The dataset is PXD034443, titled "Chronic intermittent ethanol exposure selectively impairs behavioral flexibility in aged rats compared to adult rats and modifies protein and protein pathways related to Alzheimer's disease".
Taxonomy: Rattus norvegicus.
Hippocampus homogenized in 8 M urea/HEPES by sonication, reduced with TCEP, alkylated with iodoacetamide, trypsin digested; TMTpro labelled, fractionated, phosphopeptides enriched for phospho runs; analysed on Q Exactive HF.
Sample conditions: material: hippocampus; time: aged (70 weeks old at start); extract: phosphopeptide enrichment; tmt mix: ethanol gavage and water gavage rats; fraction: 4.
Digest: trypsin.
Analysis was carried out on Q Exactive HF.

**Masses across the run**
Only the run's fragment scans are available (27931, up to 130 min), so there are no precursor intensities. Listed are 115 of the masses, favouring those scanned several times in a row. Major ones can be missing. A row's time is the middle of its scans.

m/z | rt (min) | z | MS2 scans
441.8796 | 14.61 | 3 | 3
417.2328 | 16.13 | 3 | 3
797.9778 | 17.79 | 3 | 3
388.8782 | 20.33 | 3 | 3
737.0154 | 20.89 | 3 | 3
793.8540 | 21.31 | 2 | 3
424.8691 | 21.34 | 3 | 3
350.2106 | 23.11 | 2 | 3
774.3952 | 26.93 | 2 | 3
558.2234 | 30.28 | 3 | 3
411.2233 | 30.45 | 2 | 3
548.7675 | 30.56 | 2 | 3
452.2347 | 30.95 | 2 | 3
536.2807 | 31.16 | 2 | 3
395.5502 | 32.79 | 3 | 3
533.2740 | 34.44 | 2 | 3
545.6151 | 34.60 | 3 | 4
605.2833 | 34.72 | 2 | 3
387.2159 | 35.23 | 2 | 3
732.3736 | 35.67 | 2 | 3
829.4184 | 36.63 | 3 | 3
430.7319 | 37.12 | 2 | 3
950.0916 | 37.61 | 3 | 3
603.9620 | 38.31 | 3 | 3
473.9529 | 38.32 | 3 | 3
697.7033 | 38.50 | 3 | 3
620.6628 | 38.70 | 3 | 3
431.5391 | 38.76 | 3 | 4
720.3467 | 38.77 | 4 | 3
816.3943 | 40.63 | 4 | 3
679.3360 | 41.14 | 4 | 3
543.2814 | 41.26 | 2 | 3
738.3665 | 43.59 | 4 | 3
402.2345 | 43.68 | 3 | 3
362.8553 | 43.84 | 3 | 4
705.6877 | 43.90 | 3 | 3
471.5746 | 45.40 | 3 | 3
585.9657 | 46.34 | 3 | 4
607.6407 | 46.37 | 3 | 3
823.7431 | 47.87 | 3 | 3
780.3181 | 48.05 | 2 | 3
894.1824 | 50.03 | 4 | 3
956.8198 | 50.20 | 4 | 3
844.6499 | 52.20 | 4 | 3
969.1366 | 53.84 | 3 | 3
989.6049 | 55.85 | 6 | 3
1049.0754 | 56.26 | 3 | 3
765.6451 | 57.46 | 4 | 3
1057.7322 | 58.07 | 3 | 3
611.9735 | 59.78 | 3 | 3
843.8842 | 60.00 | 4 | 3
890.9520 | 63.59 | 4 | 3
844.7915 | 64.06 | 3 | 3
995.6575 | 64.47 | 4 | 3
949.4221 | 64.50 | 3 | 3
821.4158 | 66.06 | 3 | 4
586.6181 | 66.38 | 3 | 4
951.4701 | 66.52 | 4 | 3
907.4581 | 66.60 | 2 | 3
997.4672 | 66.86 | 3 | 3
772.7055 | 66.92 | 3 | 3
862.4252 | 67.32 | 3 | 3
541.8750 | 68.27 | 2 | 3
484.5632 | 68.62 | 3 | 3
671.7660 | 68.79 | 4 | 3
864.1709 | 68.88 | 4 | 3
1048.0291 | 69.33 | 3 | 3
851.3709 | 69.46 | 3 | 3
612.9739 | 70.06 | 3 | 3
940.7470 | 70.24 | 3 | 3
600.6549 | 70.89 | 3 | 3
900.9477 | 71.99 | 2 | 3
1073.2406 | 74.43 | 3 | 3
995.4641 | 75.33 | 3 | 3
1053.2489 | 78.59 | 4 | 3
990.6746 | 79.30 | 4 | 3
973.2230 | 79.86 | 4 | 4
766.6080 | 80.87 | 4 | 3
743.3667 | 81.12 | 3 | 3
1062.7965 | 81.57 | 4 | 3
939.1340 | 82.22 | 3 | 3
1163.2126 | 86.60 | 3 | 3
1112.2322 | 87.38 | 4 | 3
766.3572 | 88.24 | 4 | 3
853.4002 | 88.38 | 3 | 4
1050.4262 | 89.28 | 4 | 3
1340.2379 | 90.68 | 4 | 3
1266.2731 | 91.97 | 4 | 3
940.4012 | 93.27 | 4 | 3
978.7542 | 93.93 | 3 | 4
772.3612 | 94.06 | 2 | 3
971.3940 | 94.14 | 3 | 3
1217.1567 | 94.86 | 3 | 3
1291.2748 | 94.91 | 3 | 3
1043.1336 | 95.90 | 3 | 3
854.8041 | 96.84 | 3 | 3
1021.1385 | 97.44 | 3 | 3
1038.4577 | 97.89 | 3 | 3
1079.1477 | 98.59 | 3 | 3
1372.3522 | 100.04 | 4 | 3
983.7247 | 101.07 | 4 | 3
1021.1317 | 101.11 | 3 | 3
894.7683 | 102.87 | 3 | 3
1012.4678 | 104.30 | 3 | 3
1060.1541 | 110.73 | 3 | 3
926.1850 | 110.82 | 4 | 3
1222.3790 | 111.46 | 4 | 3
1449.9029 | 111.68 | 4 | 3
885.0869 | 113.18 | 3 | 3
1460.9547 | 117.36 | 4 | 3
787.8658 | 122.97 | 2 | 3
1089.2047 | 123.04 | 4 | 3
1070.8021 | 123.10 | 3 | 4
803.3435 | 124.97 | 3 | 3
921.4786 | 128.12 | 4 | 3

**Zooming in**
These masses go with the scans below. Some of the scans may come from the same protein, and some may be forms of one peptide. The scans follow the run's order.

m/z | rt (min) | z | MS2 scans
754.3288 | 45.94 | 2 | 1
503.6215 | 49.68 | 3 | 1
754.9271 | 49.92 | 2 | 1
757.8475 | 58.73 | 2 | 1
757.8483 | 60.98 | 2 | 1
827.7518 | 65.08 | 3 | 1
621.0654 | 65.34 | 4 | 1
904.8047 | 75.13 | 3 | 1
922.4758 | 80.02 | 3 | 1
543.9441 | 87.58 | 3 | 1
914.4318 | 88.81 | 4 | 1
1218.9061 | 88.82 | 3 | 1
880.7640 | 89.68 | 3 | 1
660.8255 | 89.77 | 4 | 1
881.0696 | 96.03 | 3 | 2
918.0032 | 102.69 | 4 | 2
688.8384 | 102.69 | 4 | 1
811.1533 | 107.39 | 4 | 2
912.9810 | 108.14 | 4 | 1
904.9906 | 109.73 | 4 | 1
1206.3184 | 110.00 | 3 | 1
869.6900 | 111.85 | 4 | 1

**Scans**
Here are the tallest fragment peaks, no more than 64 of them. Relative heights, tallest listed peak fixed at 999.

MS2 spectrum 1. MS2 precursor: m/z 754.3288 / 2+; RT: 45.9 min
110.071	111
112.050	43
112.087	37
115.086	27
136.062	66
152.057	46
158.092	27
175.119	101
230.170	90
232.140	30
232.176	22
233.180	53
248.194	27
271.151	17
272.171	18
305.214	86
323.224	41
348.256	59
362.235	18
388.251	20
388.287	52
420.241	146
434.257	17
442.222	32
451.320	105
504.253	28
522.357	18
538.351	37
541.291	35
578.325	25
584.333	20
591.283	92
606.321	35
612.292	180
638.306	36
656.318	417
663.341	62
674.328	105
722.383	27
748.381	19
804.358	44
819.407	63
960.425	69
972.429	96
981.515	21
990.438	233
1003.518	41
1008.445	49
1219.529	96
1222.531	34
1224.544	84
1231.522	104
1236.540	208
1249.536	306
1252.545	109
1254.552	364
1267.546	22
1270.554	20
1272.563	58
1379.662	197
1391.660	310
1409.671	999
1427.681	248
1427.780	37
Possible peptides:
* (tmtpro)-DWGSS(ph)SGSQGR, 0.55
* (tmtpro)-DWGS(ph)SSGSQGR, 0.30
Source protein: Disks large homolog 4 (Dlg4, P31016)
Peaks accounted for (best match): imm(R-NH3) 112.09 | y1-NH3 158.09 | y1 175.12 | y2 232.14 | tag ion 305.21 | b1 420.24 | y5 504.25 | a2 578.33 | y6 591.28 | b2 606.32 | b3 663.34 | y9-H3PO4 804.36 | y10-H3PO4 990.44

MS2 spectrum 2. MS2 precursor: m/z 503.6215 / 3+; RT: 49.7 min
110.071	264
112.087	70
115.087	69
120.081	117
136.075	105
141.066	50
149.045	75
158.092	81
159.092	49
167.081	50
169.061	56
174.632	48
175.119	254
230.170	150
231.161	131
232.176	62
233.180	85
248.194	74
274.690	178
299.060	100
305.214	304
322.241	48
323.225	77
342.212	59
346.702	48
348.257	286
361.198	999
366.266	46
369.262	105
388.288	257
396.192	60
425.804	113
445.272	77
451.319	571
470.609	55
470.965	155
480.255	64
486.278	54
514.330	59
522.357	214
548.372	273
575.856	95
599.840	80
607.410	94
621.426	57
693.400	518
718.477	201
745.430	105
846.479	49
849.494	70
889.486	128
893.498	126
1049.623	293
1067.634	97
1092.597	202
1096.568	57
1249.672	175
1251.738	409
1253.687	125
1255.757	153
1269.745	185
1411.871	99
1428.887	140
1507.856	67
Possible peptides:
* (tmtpro)-RYS(ph)PVAK(tmtpro), 0.98
Source protein: Disks large homolog 4 (Dlg4, P31016)
Peaks accounted for: imm(R-NH3) 112.09 | imm(Y) 136.08 | b1^2 231.16 | tag ion 305.21 | b3^2 396.19 | y1 451.32 | p-H3PO4^3 470.97 | y2 522.36 | y3 621.43 | b3-H3PO4 693.40 | y4 718.48

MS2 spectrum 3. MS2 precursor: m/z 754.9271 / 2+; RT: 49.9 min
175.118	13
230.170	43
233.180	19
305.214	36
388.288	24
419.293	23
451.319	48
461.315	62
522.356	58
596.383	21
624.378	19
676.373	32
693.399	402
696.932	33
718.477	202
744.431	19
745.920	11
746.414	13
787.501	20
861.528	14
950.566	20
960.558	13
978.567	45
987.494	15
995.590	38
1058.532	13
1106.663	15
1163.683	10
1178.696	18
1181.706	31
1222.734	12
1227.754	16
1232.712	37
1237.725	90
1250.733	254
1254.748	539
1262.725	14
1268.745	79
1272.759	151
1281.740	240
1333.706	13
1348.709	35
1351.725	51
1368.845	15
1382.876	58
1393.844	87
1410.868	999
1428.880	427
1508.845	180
Same neutral mass as scan 2, at another charge and at about the same time. The peaks in common include scan 2's y1, y2 and y4.
Possible peptides:
* (tmtpro)-RYS(ph)PVAK(tmtpro), 0.99
Source protein: Disks large homolog 4 (Dlg4, P31016)
Peaks accounted for: tag ion 305.21 | y1 451.32 | b1 461.32 | y2 522.36 | a2 596.38 | b2 624.38 | b3-H3PO4 693.40 | y4 718.48 | p-H2O^2 745.92 | p-NH3^2 746.41 | y5-H3PO4 787.50 | y6-H3PO4 950.57 | b6-H3PO4 960.56 | b5 987.49 | b6 1058.53 | p 1508.85

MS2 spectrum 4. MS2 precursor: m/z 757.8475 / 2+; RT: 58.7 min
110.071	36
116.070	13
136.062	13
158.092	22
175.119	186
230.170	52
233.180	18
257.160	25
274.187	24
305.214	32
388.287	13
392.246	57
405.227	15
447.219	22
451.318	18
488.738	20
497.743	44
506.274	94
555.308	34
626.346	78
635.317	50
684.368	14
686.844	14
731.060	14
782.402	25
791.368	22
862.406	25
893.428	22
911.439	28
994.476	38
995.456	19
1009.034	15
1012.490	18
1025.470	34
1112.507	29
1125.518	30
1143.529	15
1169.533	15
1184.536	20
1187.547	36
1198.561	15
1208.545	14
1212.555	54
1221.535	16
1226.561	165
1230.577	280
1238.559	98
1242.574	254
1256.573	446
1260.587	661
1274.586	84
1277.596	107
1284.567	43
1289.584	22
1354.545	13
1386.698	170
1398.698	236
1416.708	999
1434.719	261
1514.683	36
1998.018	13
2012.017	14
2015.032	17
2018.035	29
Possible peptides:
* (tmtpro)-SYASS(ph)ETMVR, 0.55
* (tmtpro)-SYAS(ph)SETMVR, 0.35
Source protein: Glial fibrillary acidic protein (Gfap, P47819)
Peaks accounted for (best match): y1-NH3 158.09 | y1 175.12 | y2-NH3 257.16 | y2 274.19 | tag ion 305.21 | b1 392.25 | y3 405.23 | y4 506.27 | b2 555.31 | b3 626.35 | y5 635.32 | b5-H3PO4 782.40 | y7-H3PO4 791.37 | y8-H3PO4 862.41 | b6-H3PO4 911.44 | b7-H3PO4 1012.49 | y9-H3PO4 1025.47 | b8-H3PO4 1143.53 | p 1514.68

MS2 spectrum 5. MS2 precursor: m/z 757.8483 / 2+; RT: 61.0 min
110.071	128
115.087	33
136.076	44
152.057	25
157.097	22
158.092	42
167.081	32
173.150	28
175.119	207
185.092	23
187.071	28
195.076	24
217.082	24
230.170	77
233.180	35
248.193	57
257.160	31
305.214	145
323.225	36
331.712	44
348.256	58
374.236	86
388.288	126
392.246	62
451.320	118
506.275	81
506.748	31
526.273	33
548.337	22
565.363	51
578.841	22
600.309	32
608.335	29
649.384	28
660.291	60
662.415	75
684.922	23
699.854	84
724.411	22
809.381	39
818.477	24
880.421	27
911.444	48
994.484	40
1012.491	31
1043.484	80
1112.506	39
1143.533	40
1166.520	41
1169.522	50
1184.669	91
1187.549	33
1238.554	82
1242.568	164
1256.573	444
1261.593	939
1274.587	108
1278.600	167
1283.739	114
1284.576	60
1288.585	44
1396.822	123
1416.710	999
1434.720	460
Possible peptides:
* (tmtpro)-S(ph)YASSETMVR, 0.90
Source protein: Glial fibrillary acidic protein (Gfap, P47819)
Peaks accounted for: imm(Y) 136.08 | y1-NH3 158.09 | y1 175.12 | y2-NH3 257.16 | tag ion 305.21 | y4 506.28 | b3-H3PO4 608.34 | y7 809.38 | y8 880.42 | b6-H3PO4 911.44 | b7-H3PO4 1012.49 | y9 1043.48 | b8-H3PO4 1143.53

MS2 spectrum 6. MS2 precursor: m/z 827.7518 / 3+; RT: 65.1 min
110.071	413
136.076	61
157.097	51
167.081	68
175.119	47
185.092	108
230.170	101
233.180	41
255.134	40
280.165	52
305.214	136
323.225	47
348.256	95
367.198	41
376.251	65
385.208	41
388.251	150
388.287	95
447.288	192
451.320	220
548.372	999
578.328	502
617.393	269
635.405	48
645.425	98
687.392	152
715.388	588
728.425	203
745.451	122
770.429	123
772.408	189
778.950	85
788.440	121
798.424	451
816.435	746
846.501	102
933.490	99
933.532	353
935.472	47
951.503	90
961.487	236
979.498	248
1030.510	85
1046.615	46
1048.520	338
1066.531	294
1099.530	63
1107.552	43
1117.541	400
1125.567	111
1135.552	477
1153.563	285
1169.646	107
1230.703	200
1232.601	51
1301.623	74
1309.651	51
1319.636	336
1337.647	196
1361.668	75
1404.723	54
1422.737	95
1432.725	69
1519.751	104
Possible peptides:
* (tmtpro)-AAMHTYSSPSISTQS(ph)PK(tmtpro), 0.90
* (tmtpro)-AAMHTYSSPSIST(ph)QSPK(tmtpro), 0.10
Source protein: Probable ATP-dependent RNA helicase DDX20 (Ddx20, F1MAM8)
Peaks accounted for (best match): imm(H) 110.07 | imm(Y) 136.08 | SP-CO internal 157.10 | SP-H2O internal 167.08 | SP internal 185.09 | tag ion 305.21 | a1 348.26 | b1 376.25 | SPSI internal 385.21 | b2 447.29 | y1 451.32 | y2 548.37 | b3 578.33 | y3-H3PO4 617.39 | a4 687.39 | b4 715.39 | y4-H3PO4 745.45 | a5 788.44 | b5-H2O 798.42 | b5 816.44 | y5-H3PO4 846.50 | y6-H3PO4 933.53 | a6 951.50 | b6-H2O 961.49 | b6 979.50 | y7-H3PO4 1046.62 | b7-H2O 1048.52 | b7 1066.53 | a8 1125.57 | b8-H2O 1135.55 | b8 1153.56 | y9-H3PO4 1230.70 | b9-H2O 1232.60 | a10 1309.65 | b10-H2O 1319.64 | b10 1337.65 | b11-H2O 1432.73 | b12-H2O 1519.75

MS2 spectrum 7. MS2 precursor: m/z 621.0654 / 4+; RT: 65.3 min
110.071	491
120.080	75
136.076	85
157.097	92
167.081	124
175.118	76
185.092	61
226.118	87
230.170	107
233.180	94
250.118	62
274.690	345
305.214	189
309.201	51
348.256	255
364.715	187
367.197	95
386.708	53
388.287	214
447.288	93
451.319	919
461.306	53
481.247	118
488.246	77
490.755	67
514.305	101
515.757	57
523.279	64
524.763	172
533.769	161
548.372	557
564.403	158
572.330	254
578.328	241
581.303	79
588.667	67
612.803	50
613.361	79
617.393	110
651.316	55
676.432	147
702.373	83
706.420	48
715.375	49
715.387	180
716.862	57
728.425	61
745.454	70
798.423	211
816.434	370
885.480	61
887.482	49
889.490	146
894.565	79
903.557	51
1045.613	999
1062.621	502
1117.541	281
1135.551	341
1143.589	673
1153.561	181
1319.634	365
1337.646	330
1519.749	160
Same neutral mass as scan 6, at another charge and at about the same time. The peaks in common include scan 6's b2, b3, b4, b5, b8, b10, y1 and y2.
Possible peptides:
* (tmtpro)-AAMHTYSSPSISTQS(ph)PK(tmtpro), 0.98
Source protein: Probable ATP-dependent RNA helicase DDX20 (Ddx20, F1MAM8)
Peaks accounted for: imm(H) 110.07 | imm(Y) 136.08 | SP-CO internal 157.10 | SP-H2O internal 167.08 | SP internal 185.09 | y2^2 274.69 | tag ion 305.21 | y3-H3PO4^2 309.20 | a1 348.26 | b2 447.29 | y1 451.32 | b6-H2O^2 481.25 | b7-H2O^2 524.76 | b7^2 533.77 | y2 548.37 | b3 578.33 | y3-H3PO4 617.39 | y3 715.38 | b4 715.39 | b11-H2O^2 716.86 | y4-H3PO4 745.45 | b5-H2O 798.42 | b5 816.43 | b8-H2O 1135.55 | b8 1153.56 | b10-H2O 1319.63 | b10 1337.65 | b12-H2O 1519.75

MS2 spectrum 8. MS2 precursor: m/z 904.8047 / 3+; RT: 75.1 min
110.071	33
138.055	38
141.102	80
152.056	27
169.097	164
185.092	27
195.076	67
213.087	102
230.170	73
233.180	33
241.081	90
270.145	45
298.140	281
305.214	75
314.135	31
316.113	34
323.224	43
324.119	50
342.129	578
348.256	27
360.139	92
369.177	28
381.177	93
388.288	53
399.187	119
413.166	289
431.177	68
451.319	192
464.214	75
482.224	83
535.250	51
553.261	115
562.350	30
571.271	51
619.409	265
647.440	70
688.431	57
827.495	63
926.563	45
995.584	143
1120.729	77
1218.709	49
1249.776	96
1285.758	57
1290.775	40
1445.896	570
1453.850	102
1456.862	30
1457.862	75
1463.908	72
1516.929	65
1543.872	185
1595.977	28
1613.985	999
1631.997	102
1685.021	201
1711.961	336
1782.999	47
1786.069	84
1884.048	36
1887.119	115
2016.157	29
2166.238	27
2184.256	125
Possible peptides:
* (ac)-SETAPAETTAPAPVEK(tmtpro)S(ph)PAK(tmtpro), 0.99
Source protein: Histone H1.5 (H1-5, D3ZBN0)
Peaks accounted for: AP-CO internal 141.10 | AP internal 169.10 | b2-H2O 241.08 | TAP internal 270.15 | PAE internal 298.14 | tag ion 305.21 | b3-H2O 342.13 | b3 360.14 | APAE internal 369.18 | ETAP internal 399.19 | b4-H2O 413.17 | b4 431.18 | y1 451.32 | EK(tmtpro) internal 562.35 | PAETTA internal 571.27 | y3 619.41 | y4-H3PO4 688.43 | PAPVEK(tmtpro) internal 926.56 | y5-H3PO4 1120.73 | y5 1218.71 | y6-H3PO4 1249.78 | y8-H3PO4 1445.90 | y9-H3PO4 1516.93 | y8 1543.87 | y10-H3PO4 1613.99 | y11-H3PO4 1685.02 | y10 1711.96 | y11 1783.00 | y12-H3PO4 1786.07 | y12 1884.05 | y13-H3PO4 1887.12 | y14-H3PO4 2016.16 | y16-H3PO4 2184.26

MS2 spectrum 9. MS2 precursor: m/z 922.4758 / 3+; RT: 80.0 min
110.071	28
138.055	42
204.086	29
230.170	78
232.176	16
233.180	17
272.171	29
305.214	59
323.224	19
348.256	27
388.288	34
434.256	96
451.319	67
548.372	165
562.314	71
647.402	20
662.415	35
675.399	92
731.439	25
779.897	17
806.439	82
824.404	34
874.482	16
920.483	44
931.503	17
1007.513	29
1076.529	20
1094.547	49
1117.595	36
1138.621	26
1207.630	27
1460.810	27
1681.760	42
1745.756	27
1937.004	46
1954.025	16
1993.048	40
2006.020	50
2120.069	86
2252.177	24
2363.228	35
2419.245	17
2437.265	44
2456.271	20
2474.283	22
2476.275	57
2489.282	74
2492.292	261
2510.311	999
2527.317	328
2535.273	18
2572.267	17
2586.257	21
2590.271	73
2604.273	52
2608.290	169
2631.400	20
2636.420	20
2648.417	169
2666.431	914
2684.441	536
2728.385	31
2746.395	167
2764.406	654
Possible peptides:
* (tmtpro)-EQLMNSSLGSGTASLRS(ph)NPK(tmtpro), 0.65
* (tmtpro)-EQLMNSSLGSGTAS(ph)LRSNPK(tmtpro), 0.15
* (tmtpro)-EQLMNSSLGS(ph)GTASLRSNPK(tmtpro), 0.10
* (tmtpro)-EQLMNSSLGSGT(ph)ASLRSNPK(tmtpro), 0.05
Source protein: Disks large homolog 4 (Dlg4, P31016)
Peaks accounted for (best match): tag ion 305.21 | b1 434.26 | y1 451.32 | y2 548.37 | b2 562.31 | a3 647.40 | y3 662.42 | b3 675.40 | y4-H3PO4 731.44 | y12^2 779.90 | b4 806.44 | y15-H3PO4^2 874.48 | b5 920.48 | y16-H3PO4^2 931.50 | b6 1007.51 | b7-H2O 1076.53 | b7 1094.55 | y19-H3PO4^2 1117.60 | b8 1207.63 | y12-H3PO4 1460.81 | b16 1937.00 | y17-H3PO4 1993.05 | b17-H3PO4 2006.02 | b18-H3PO4 2120.07

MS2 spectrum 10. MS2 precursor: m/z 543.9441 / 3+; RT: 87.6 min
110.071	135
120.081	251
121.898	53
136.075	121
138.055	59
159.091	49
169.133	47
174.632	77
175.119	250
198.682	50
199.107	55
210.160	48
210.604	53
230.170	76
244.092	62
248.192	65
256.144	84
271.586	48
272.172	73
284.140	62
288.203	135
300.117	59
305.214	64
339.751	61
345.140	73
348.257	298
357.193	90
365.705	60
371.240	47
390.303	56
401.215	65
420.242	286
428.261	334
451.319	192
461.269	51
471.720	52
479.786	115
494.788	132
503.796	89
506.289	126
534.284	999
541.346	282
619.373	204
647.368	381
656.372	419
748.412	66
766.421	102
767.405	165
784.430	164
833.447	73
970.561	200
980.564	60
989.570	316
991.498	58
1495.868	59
Possible peptides:
* (tmtpro)-DNLTQDLGT(ph)LR, 0.99
Source protein: Glial fibrillary acidic protein (Gfap, P47819)
Peaks accounted for: y1 175.12 | QD internal 244.09 | y2 288.20 | tag ion 305.21 | TQD internal 345.14 | y3-H3PO4 371.24 | b1 420.24 | y4-H3PO4 428.26 | a2 506.29 | b2 534.28 | y5-H3PO4 541.35 | a3 619.37 | b3 647.37 | y6-H3PO4 656.37 | b4 748.41 | y7-H3PO4 784.43 | b6 991.50

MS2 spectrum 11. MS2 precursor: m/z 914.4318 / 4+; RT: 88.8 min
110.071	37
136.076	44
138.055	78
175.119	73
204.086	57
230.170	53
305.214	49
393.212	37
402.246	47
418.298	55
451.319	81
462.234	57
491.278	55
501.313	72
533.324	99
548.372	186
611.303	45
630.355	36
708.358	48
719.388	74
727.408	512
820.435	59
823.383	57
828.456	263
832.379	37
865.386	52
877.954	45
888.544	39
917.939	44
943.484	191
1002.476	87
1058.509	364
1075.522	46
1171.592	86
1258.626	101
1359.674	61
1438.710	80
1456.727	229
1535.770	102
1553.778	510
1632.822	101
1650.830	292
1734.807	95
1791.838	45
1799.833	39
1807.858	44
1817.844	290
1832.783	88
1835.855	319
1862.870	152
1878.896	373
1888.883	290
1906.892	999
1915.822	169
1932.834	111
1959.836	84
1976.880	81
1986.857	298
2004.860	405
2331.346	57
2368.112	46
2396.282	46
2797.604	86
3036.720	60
Possible peptides:
* (tmtpro)-LDGETAS(ph)DSESRAETAPPPTSIDDTPEVLNR, 0.60
* (tmtpro)-LDGETASDS(ph)ESRAETAPPPTSIDDTPEVLNR, 0.20
* (tmtpro)-LDGETASDSES(ph)RAETAPPPTSIDDTPEVLNR, 0.15
Source protein: Phosphatidate cytidylyltransferase 2 (Cds2, Q91XU8)
Peaks accounted for (best match): y1 175.12 | tag ion 305.21 | PPPT internal 393.21 | y3 402.25 | b1 418.30 | y4 501.31 | b2 533.32 | PPTSID internal 611.30 | y5 630.36 | b4 719.39 | y6 727.41 | b5 820.44 | y7 828.46 | y8 943.48 | b17-H3PO4^2 1002.48 | y9 1058.51 | b8-H3PO4 1075.52 | y10 1171.59 | y11 1258.63 | y12 1359.67 | y13-H2O 1438.71 | y13 1456.73 | y14-H2O 1535.77 | y14 1553.78 | y15-H2O 1632.82 | y15 1650.83 | b14-H3PO4 1734.81 | b14 1832.78 | b15-H3PO4 1835.86 | b16-H3PO4 1906.89 | b15-H2O 1915.82 | a16 1976.88 | b16-H2O 1986.86 | b16 2004.86

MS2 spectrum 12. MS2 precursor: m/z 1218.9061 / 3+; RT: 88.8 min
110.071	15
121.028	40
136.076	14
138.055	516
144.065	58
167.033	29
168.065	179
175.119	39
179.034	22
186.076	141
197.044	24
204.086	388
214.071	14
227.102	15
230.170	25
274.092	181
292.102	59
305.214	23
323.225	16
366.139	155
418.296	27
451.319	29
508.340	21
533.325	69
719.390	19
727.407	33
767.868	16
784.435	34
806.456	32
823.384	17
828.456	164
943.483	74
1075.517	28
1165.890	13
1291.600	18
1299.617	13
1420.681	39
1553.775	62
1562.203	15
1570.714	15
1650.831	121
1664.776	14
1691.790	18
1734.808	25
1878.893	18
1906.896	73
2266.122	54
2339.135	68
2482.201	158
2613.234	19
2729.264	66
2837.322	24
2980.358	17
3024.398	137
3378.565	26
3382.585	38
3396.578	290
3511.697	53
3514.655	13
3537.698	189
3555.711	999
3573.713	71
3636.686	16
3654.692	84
Possible peptides:
* (tmtpro)-LDGETAS(ph)DSESRAETAPPPTSIDDTPEVLNR, 0.45
* (tmtpro)-LDGET(ph)ASDSESRAETAPPPTSIDDTPEVLNR, 0.35
* (tmtpro)-LDGETASDS(ph)ESRAETAPPPTSIDDTPEVLNR, 0.05
Source protein: Phosphatidate cytidylyltransferase 2 (Cds2, Q91XU8)
Peaks accounted for (best match): y1 175.12 | tag ion 305.21 | b1 418.30 | b2 533.33 | b4 719.39 | y6 727.41 | b12-H3PO4^2 767.87 | y7 828.46 | y8 943.48 | b8-H3PO4 1075.52 | b10-H3PO4 1291.60 | y14 1553.78 | y15 1650.83 | b14-H3PO4 1734.81 | b16-H3PO4 1906.90 | y21 2266.12 | y23 2482.20 | b24-H3PO4 2729.26 | y29-H3PO4 3024.40 | b30-H3PO4 3382.59 | p 3654.69

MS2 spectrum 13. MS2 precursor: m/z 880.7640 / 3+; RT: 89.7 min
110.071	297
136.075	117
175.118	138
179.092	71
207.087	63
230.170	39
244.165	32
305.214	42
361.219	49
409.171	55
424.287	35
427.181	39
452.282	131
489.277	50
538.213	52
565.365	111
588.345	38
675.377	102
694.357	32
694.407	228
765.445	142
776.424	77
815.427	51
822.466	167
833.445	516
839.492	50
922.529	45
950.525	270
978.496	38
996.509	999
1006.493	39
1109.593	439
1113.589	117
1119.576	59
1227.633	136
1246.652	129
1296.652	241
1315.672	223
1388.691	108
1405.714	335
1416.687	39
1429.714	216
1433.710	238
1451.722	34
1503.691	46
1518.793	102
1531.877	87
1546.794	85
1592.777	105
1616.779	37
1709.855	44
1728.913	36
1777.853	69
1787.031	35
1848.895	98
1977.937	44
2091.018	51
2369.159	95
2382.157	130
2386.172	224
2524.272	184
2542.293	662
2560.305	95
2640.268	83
Possible peptides:
* (tmtpro)-FIEAGQYNS(ph)HLYGTSVQSVR, 0.99
Source protein: Disks large homolog 4 (Dlg4, P31016)
Peaks accounted for: imm(H) 110.07 | imm(Y) 136.08 | y1 175.12 | tag ion 305.21 | y3 361.22 | YGTS internal 409.17 | a1 424.29 | b1 452.28 | y4 489.28 | b2 565.37 | y5 588.35 | y6 675.38 | b3 694.41 | b4 765.45 | y7 776.42 | y8-H2O 815.43 | b5 822.47 | y8 833.45 | a6 922.53 | b6 950.53 | y9-H2O 978.50 | y9 996.51 | y10 1109.59 | b7 1113.59 | b8 1227.63 | y11 1246.65 | b9-H3PO4 1296.65 | y12-H3PO4 1315.67 | y13-H3PO4 1429.71 | b10-H3PO4 1433.71 | b11-H3PO4 1546.79 | y14-H3PO4 1592.78 | b12-H3PO4 1709.86 | y16-H3PO4 1777.85 | y17-H3PO4 1848.90 | y18-H3PO4 1977.94 | y19-H3PO4 2091.02 | p 2640.27

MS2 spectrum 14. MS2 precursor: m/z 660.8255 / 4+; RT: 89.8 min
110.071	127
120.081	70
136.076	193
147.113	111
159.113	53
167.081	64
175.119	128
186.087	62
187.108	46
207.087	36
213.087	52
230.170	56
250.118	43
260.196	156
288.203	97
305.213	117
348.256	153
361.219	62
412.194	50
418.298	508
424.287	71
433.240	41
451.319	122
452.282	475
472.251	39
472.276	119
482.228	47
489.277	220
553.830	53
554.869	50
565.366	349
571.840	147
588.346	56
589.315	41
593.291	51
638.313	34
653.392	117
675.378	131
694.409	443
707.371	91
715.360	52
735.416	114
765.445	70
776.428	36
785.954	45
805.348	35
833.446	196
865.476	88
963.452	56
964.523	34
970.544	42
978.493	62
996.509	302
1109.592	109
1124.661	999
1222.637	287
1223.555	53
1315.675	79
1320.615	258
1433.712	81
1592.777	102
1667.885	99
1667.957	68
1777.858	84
Same neutral mass as scan 13, in a different charge state and at about the same time. Recurring here: scan 13's y3, y4, y5, y6, y7, y8, y9 and y10.
Possible peptides:
* (tmtpro)-FIEAGQYNS(ph)HLYGTSVQSVR, 0.99
Source protein: Disks large homolog 4 (Dlg4, P31016)
Peaks accounted for: imm(H) 110.07 | imm(F) 120.08 | imm(Y) 136.08 | SV-CO internal 159.11 | y1 175.12 | GQ internal 186.09 | SV internal 187.11 | tag ion 305.21 | y3 361.22 | a1 424.29 | b1 452.28 | y4-NH3 472.25 | y4 489.28 | b2 565.37 | y5 588.35 | y6 675.38 | b3 694.41 | y13-H3PO4^2 715.36 | b4 765.45 | y7 776.43 | y8 833.45 | y9-H2O 978.49 | y9 996.51 | y10 1109.59 | y12-H3PO4 1315.68 | b10-H3PO4 1433.71 | y14-H3PO4 1592.78 | y16-H3PO4 1777.86

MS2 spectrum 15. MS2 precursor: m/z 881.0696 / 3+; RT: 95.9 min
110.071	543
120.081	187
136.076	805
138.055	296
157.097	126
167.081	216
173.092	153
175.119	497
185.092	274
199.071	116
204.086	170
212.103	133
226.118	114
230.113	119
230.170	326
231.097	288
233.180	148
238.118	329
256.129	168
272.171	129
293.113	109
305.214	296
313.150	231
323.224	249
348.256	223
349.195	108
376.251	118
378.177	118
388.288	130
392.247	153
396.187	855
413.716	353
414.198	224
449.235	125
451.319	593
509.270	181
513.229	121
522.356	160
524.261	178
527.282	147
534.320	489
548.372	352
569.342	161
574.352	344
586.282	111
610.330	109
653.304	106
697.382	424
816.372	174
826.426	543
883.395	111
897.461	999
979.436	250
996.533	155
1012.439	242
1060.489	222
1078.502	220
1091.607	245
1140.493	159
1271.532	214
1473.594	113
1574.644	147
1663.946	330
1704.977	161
Possible peptides:
* (tmtpro)-TQYEAVATSN(deam)MQETEEWYR, 0.95
Source protein: Glial fibrillary acidic protein (Gfap, P47819)
Peaks accounted for: imm(Y) 136.08 | y1 175.12 | tag ion 305.21 | y3 524.26 | b2 534.32 | y4 653.30 | b3 697.38 | b4 826.43 | y6 883.40 | b5 897.46 | b6 996.53 | y7 1012.44 | y8 1140.49 | y9 1271.53 | y11 1473.59 | y12 1574.64

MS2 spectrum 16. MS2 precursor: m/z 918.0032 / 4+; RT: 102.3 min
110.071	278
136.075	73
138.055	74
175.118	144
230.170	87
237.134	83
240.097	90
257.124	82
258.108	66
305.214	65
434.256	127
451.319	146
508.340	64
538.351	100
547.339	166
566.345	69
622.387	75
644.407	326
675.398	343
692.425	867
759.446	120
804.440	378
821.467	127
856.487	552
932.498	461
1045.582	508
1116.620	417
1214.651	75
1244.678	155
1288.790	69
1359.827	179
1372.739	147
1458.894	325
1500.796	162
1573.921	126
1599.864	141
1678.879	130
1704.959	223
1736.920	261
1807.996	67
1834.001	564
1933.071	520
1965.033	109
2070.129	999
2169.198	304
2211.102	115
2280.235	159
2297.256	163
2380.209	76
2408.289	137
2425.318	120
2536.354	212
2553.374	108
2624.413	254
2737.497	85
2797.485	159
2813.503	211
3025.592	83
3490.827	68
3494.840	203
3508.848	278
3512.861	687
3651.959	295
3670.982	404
Possible peptides:
* (tmtpro)-ELQEQLAQQQVHVEMDVAK(tmtpro)PDLTAALR, 0.99
Source protein: Glial fibrillary acidic protein (Gfap, P47819)
Peaks accounted for: imm(H) 110.07 | y1 175.12 | VH internal 237.13 | QE-H2O internal 240.10 | QQ internal 257.12 | QE internal 258.11 | tag ion 305.21 | b1 434.26 | b2 547.34 | y6 644.41 | b3 675.40 | b4 804.44 | y8 856.49 | b5 932.50 | b6 1045.58 | b7 1116.62 | b8 1244.68 | y9 1288.79 | y10 1359.83 | b9 1372.74 | y11 1458.89 | b10 1500.80 | y12 1573.92 | b11 1599.86 | y13 1704.96 | b12 1736.92 | y14 1834.00 | y15 1933.07 | b14 1965.03 | y16 2070.13 | y17 2169.20 | b16 2211.10 | y18-NH3 2280.24 | y18 2297.26 | y19-NH3 2408.29 | y19 2425.32 | y20-NH3 2536.35 | y20 2553.37 | y21 2624.41 | y22 2737.50 | b19 2813.50 | b21 3025.59

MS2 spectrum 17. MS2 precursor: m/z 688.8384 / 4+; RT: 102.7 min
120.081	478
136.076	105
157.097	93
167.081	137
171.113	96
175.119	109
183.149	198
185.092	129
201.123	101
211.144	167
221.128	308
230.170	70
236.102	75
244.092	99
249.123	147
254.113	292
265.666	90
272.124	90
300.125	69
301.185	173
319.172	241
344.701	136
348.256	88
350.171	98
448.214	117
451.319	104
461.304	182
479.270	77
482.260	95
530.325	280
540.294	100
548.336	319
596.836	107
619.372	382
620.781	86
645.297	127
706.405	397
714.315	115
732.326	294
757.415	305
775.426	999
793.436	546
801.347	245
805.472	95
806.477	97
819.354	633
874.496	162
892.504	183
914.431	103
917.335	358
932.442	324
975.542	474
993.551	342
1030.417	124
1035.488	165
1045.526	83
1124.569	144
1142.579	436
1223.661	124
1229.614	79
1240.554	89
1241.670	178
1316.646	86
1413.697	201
Possible peptides:
* (tmtpro)-GVSASSVTFTPSSPLLSSS(ph)QEGSR, 0.98
Source protein: ARF GTPase-activating protein GIT1 (Git1, Q9Z272)
Peaks accounted for: imm(F) 120.08 | PS-CO internal 157.10 | PS-H2O internal 167.08 | y1 175.12 | PL-CO internal 183.15 | PS internal 185.09 | VT internal 201.12 | PL internal 211.14 | TF-CO internal 221.13 | TF internal 249.12 | PSS-H2O internal 254.11 | PSS internal 272.12 | y3 319.17 | TFT internal 350.17 | y4 448.21 | b2 461.30 | PSSPL internal 482.26 | b3-H2O 530.33 | b3 548.34 | b4 619.37 | y11^2 620.78 | y6-H3PO4 645.30 | b5 706.41 | y7-H3PO4 732.33 | b6-H2O 775.43 | b6 793.44 | y8-H3PO4 819.35 | b7-H2O 874.50 | b7 892.50 | y8 917.34 | y9-H3PO4 932.44 | b8-H2O 975.54 | b8 993.55 | y9 1030.42 | y10-H3PO4 1045.53 | y11-H3PO4 1142.58 | b10-H2O 1223.66 | y12-H3PO4 1229.61 | y11 1240.55 | b10 1241.67 | y13-H3PO4 1316.65 | y14-H3PO4 1413.70

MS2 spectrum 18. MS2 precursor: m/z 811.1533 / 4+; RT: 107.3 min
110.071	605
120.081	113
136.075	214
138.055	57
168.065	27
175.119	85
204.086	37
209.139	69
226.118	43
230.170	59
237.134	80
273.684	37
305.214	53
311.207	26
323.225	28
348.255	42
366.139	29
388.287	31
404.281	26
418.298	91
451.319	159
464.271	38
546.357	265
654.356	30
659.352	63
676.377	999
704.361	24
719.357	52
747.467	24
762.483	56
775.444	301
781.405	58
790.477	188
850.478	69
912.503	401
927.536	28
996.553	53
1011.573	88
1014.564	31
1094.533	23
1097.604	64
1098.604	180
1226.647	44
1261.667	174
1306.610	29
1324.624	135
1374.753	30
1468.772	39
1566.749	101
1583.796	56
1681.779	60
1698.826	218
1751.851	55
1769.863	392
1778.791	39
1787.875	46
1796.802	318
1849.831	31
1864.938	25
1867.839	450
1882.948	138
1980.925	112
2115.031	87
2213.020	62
Possible peptides:
* (tmtpro)-LQPFHS(ph)TELEDDAIYSVHVPAGLYR, 0.85
* (tmtpro)-LQPFHST(ph)ELEDDAIYSVHVPAGLYR, 0.15
Source protein: ARF GTPase-activating protein GIT1 (Git1, Q9Z272)
Peaks accounted for (best match): imm(H) 110.07 | imm(F) 120.08 | imm(Y) 136.08 | y1 175.12 | VH-CO internal 209.14 | QP internal 226.12 | VH internal 237.13 | tag ion 305.21 | b1 418.30 | b5^2 464.27 | b2 546.36 | y6-NH3 659.35 | y6 676.38 | b9^2 719.36 | a4 762.48 | y7 775.44 | b4 790.48 | y8 912.50 | b5 927.54 | b6-H3PO4 996.55 | y9 1011.57 | b6 1094.53 | b7-H3PO4 1097.60 | y10 1098.60 | b8-H3PO4 1226.65 | y11 1261.67 | b8-H2O 1306.61 | b8 1324.62 | y12 1374.75 | b10-H3PO4 1468.77 | b10 1566.75 | b11-H3PO4 1583.80 | b11 1681.78 | b12-H3PO4 1698.83 | b13-H3PO4 1769.86 | b12-H2O 1778.79 | b12 1796.80 | b13-H2O 1849.83 | b13 1867.84 | b14-H3PO4 1882.95 | b14 1980.93 | b16-H2O 2213.02

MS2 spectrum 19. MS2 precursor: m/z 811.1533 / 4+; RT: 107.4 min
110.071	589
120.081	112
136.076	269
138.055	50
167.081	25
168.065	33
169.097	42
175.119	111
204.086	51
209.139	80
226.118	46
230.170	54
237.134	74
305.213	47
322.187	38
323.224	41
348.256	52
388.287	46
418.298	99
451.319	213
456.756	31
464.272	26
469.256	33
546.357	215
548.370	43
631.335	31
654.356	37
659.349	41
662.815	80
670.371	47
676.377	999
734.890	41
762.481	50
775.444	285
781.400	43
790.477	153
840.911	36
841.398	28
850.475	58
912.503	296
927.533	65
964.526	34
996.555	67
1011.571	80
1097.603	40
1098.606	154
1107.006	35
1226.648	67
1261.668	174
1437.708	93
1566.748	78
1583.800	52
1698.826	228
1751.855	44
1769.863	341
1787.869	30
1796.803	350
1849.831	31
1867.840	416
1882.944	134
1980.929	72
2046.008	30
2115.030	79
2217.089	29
The same precursor as scan 18 and at about the same time. The peaks in common include that scan's b14, y1, y6, y7, y8, y9, y10 and y11.
Possible peptides:
* (tmtpro)-LQPFHS(ph)TELEDDAIYSVHVPAGLYR, 0.80
* (tmtpro)-LQPFHST(ph)ELEDDAIYSVHVPAGLYR, 0.20
Source protein: ARF GTPase-activating protein GIT1 (Git1, Q9Z272)
Peaks accounted for (best match): imm(H) 110.07 | imm(F) 120.08 | imm(Y) 136.08 | PA internal 169.10 | y1 175.12 | VH-CO internal 209.14 | QP internal 226.12 | VH internal 237.13 | tag ion 305.21 | b1 418.30 | y8^2 456.76 | b5^2 464.27 | b2 546.36 | y11^2 631.34 | y6-NH3 659.35 | b8^2 662.82 | b9-H3PO4^2 670.37 | y6 676.38 | b10-H3PO4^2 734.89 | a4 762.48 | y7 775.44 | b4 790.48 | b11^2 841.40 | y8 912.50 | b5 927.53 | b6-H3PO4 996.56 | y9 1011.57 | b7-H3PO4 1097.60 | y10 1098.61 | b16-H2O^2 1107.01 | b8-H3PO4 1226.65 | y11 1261.67 | b9 1437.71 | b10 1566.75 | b11-H3PO4 1583.80 | b12-H3PO4 1698.83 | b13-H3PO4 1769.86 | y16-NH3 1787.87 | b12 1796.80 | b13-H2O 1849.83 | b13 1867.84 | b14-H3PO4 1882.94 | b14 1980.93 | b15-H3PO4 2046.01 | y20-H3PO4 2217.09

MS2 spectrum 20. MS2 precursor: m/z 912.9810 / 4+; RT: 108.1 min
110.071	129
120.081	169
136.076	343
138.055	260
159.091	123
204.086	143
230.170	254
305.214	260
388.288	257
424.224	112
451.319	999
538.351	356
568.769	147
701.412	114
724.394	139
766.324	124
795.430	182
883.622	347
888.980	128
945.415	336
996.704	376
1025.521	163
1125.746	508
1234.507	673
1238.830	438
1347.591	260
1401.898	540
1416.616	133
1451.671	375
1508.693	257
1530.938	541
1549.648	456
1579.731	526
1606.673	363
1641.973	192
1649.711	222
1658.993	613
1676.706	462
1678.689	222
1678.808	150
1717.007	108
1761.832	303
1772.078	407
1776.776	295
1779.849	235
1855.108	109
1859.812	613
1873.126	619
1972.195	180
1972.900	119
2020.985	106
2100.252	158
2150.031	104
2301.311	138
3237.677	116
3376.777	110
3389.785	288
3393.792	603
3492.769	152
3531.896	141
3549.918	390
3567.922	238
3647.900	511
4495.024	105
Possible peptides:
* (tmtpro)-ARS(ph)MDSSDLSDGAVTLQEYLELK(tmtpro)K(tmtpro), 0.98
Source protein: ARF GTPase-activating protein GIT1 (Git1, Q9Z272)
Peaks accounted for: imm(Y) 136.08 | tag ion 305.21 | b5-H3PO4^2 424.22 | y1 451.32 | b8-H3PO4^2 568.77 | b11-H2O^2 766.32 | y2 883.62 | b5 945.42 | y3 996.70 | y4 1125.75 | b8 1234.51 | y5 1238.83 | b9 1347.59 | y6 1401.90 | b10-H2O 1416.62 | b11-H3PO4 1451.67 | b12-H3PO4 1508.69 | y7 1530.94 | b11 1549.65 | b13-H3PO4 1579.73 | b12 1606.67 | y8-NH3 1641.97 | y8 1658.99 | b14-H3PO4 1678.81 | y9 1772.08 | b14 1776.78 | b15-H3PO4 1779.85 | y10-H2O 1855.11 | b15-H2O 1859.81 | y10 1873.13 | y11 1972.20 | b16-H2O 1972.90 | b17-H3PO4 2020.99 | y13 2100.25 | b18-H3PO4 2150.03

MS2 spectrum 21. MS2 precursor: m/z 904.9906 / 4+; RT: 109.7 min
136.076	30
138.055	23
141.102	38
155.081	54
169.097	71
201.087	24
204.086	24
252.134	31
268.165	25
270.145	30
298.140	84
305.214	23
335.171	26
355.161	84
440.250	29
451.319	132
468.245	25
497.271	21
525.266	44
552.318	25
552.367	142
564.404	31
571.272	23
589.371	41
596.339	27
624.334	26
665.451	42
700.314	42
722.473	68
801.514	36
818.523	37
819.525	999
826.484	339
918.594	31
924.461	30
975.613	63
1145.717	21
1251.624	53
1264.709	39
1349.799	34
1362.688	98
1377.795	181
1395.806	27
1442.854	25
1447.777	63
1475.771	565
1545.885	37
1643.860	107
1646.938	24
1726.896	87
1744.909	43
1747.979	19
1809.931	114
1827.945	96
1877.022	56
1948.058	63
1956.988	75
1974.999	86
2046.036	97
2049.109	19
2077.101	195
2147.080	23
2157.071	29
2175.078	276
Possible peptides:
* (tmtpro)-QRPAS(ph)PPPFLPATTEAEPAEGLGVPGLTK(tmtpro), 0.99
Source protein: Taperin (Tprn, Q5XHX2)
Peaks accounted for: PA-CO internal 141.10 | PG internal 155.08 | PA internal 169.10 | EA internal 201.09 | PAT-H2O internal 252.13 | PGL internal 268.17 | PAT internal 270.15 | AEP internal 298.14 | tag ion 305.21 | PAEG internal 355.16 | y1 451.32 | PAEGL internal 468.25 | PAEGLG internal 525.27 | PPPFL internal 552.32 | y2 552.37 | PATTEA internal 571.27 | b2 589.37 | y3 665.45 | y4 722.47 | y5-H2O 801.51 | y5 819.53 | b5-H3PO4 826.48 | y6 918.59 | b5 924.46 | y7 975.61 | y9 1145.72 | b9-H3PO4 1264.71 | b9 1362.69 | b10-H3PO4 1377.80 | y12 1442.85 | a10 1447.78 | b10 1475.77 | b12-H3PO4 1545.89 | b12 1643.86 | b13-H3PO4 1646.94 | b13-H2O 1726.90 | b13 1744.91 | b14-H3PO4 1747.98 | b14-H2O 1827.95 | b15-H3PO4 1877.02 | b16-H3PO4 1948.06 | b15-H2O 1956.99 | b15 1975.00 | b16 2046.04 | b17-H3PO4 2077.10 | a17 2147.08 | b17-H2O 2157.07 | b17 2175.08

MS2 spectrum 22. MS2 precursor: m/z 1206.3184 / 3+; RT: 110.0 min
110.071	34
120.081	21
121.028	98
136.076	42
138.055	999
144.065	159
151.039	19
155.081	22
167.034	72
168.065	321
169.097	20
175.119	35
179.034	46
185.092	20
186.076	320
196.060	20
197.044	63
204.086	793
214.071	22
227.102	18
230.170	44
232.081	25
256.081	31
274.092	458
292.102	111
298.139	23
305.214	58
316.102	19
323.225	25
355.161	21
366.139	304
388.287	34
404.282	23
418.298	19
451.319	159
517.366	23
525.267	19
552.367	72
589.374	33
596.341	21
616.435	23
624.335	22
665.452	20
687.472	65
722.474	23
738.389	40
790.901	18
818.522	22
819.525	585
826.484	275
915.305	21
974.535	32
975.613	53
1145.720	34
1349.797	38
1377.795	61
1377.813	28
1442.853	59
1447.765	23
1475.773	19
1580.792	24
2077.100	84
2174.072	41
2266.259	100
The same neutral mass as scan 21, in a different charge state and at about the same time. Recurring here: scan 21's y1, y2, y3, y4, y5, y7, y9 and y12.
Possible peptides:
* (tmtpro)-QRPAS(ph)PPPFLPATTEAEPAEGLGVPGLTK(tmtpro), 0.90
Source protein: Taperin (Tprn, Q5XHX2)
Peaks accounted for: imm(F) 120.08 | AEP internal 298.14 | tag ion 305.21 | PAEG internal 355.16 | y1 451.32 | PAEGLG internal 525.27 | y2 552.37 | b2 589.37 | y3 665.45 | y4 722.47 | b10^2 738.39 | y5 819.53 | b5-H3PO4 826.48 | b16-H3PO4^2 974.54 | y7 975.61 | y9 1145.72 | b10-H3PO4 1377.80 | y12 1442.85 | b10 1475.77 | b17-H3PO4 2077.10

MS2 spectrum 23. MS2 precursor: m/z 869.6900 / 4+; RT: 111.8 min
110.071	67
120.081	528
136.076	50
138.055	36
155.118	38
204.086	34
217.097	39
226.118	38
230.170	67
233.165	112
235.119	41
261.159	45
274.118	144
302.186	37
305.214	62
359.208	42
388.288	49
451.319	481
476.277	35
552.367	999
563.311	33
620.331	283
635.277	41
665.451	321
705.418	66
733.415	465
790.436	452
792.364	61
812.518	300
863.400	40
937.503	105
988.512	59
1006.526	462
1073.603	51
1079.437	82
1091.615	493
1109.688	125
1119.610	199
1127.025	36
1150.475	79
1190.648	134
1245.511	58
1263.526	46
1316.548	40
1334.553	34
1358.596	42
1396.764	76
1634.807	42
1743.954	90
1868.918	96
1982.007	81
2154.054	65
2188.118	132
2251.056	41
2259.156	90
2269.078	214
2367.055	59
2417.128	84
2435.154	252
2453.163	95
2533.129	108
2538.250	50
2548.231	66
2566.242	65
Possible peptides:
* (tmtpro)-GNSGLGFS(ph)IAGGTDNPHIGDDPSIFITK(tmtpro), 0.99
Source protein: Disks large homolog 4 (Dlg4, P31016)
Peaks accounted for: imm(H) 110.07 | imm(F) 120.08 | IF-CO internal 233.17 | PH internal 235.12 | IF internal 261.16 | tag ion 305.21 | y1 451.32 | b2 476.28 | y2 552.37 | b3 563.31 | b4 620.33 | PHIGDD internal 635.28 | y3 665.45 | a5 705.42 | b5 733.42 | b6 790.44 | y4 812.52 | b7 937.50 | b8-H3PO4 1006.53 | y7 1109.69 | b9-H3PO4 1119.61 | b10-H3PO4 1190.65 | y10 1396.76 | b15-H3PO4 1634.81 | y13 1743.95 | b17-H3PO4 1868.92 | b18-H3PO4 1982.01 | b20-H3PO4 2154.05 | y18 2188.12 | y19 2259.16 | b21-H3PO4 2269.08 | b21 2367.06 | b23-H3PO4 2453.16 | b23-H2O 2533.13 | b24-H3PO4 2566.24

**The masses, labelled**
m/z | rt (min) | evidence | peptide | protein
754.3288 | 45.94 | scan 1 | (tmtpro)-DWGSS(ph)SGSQGR (site uncertain) | Dlg4
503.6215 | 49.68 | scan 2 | (tmtpro)-RYS(ph)PVAK(tmtpro) | Dlg4
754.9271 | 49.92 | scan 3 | (tmtpro)-RYS(ph)PVAK(tmtpro) | Dlg4
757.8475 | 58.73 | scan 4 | (tmtpro)-SYASS(ph)ETMVR (site uncertain) | Gfap
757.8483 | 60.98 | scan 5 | (tmtpro)-S(ph)YASSETMVR | Gfap
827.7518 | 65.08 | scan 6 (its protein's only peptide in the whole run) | (tmtpro)-AAMHTYSSPSISTQS(ph)PK(tmtpro) (site uncertain) | Ddx20 (rests on one peptide)
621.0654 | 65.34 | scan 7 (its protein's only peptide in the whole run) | (tmtpro)-AAMHTYSSPSISTQS(ph)PK(tmtpro) | Ddx20 (rests on one peptide)
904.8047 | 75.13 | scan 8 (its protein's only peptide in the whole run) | (ac)-SETAPAETTAPAPVEK(tmtpro)S(ph)PAK(tmtpro) | H1-5 (rests on one peptide)
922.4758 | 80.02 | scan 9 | (tmtpro)-EQLMNSSLGSGTASLRS(ph)NPK(tmtpro) (site uncertain) | Dlg4
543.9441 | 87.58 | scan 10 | (tmtpro)-DNLTQDLGT(ph)LR | Gfap
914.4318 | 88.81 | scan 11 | (tmtpro)-LDGETAS(ph)DSESRAETAPPPTSIDDTPEVLNR (site uncertain) | Cds2
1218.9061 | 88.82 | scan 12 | (tmtpro)-LDGETAS(ph)DSESRAETAPPPTSIDDTPEVLNR (site uncertain) | Cds2
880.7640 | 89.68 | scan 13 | (tmtpro)-FIEAGQYNS(ph)HLYGTSVQSVR | Dlg4
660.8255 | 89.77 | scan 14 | (tmtpro)-FIEAGQYNS(ph)HLYGTSVQSVR | Dlg4
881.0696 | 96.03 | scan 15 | (tmtpro)-TQYEAVATSN(deam)MQETEEWYR | Gfap
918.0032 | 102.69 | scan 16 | (tmtpro)-ELQEQLAQQQVHVEMDVAK(tmtpro)PDLTAALR | Gfap
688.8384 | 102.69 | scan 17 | (tmtpro)-GVSASSVTFTPSSPLLSSS(ph)QEGSR | Git1
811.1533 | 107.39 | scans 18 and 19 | (tmtpro)-LQPFHS(ph)TELEDDAIYSVHVPAGLYR (site uncertain) | Git1
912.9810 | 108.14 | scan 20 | (tmtpro)-ARS(ph)MDSSDLSDGAVTLQEYLELK(tmtpro)K(tmtpro) | Git1
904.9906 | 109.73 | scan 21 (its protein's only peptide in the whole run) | (tmtpro)-QRPAS(ph)PPPFLPATTEAEPAEGLGVPGLTK(tmtpro) | Tprn (rests on one peptide)
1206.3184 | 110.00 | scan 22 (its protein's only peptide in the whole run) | (tmtpro)-QRPAS(ph)PPPFLPATTEAEPAEGLGVPGLTK(tmtpro) | Tprn (rests on one peptide)
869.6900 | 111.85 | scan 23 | (tmtpro)-GNSGLGFS(ph)IAGGTDNPHIGDDPSIFITK(tmtpro) | Dlg4

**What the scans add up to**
- Scans 1, 2, 3, 9, 13, 14 and 23: 5 peptides of Disks large homolog 4 (Dlg4, P31016). These scans cover residues 71-98, 293-299, 409-428, 506-516 and 598-617 of its 724 residues.
- Scans 4, 5, 10, 15 and 16: 4 peptides of Glial fibrillary acidic protein (Gfap, P47819). These scans cover residues 12-21, 140-150, 208-234 and 238-256 of its 430 residues.
- Scans 17, 18, 19 and 20: 3 peptides of ARF GTPase-activating protein GIT1 (Git1, Q9Z272). These scans cover residues 417-440, 540-564 and 568-591 of its 770 residues.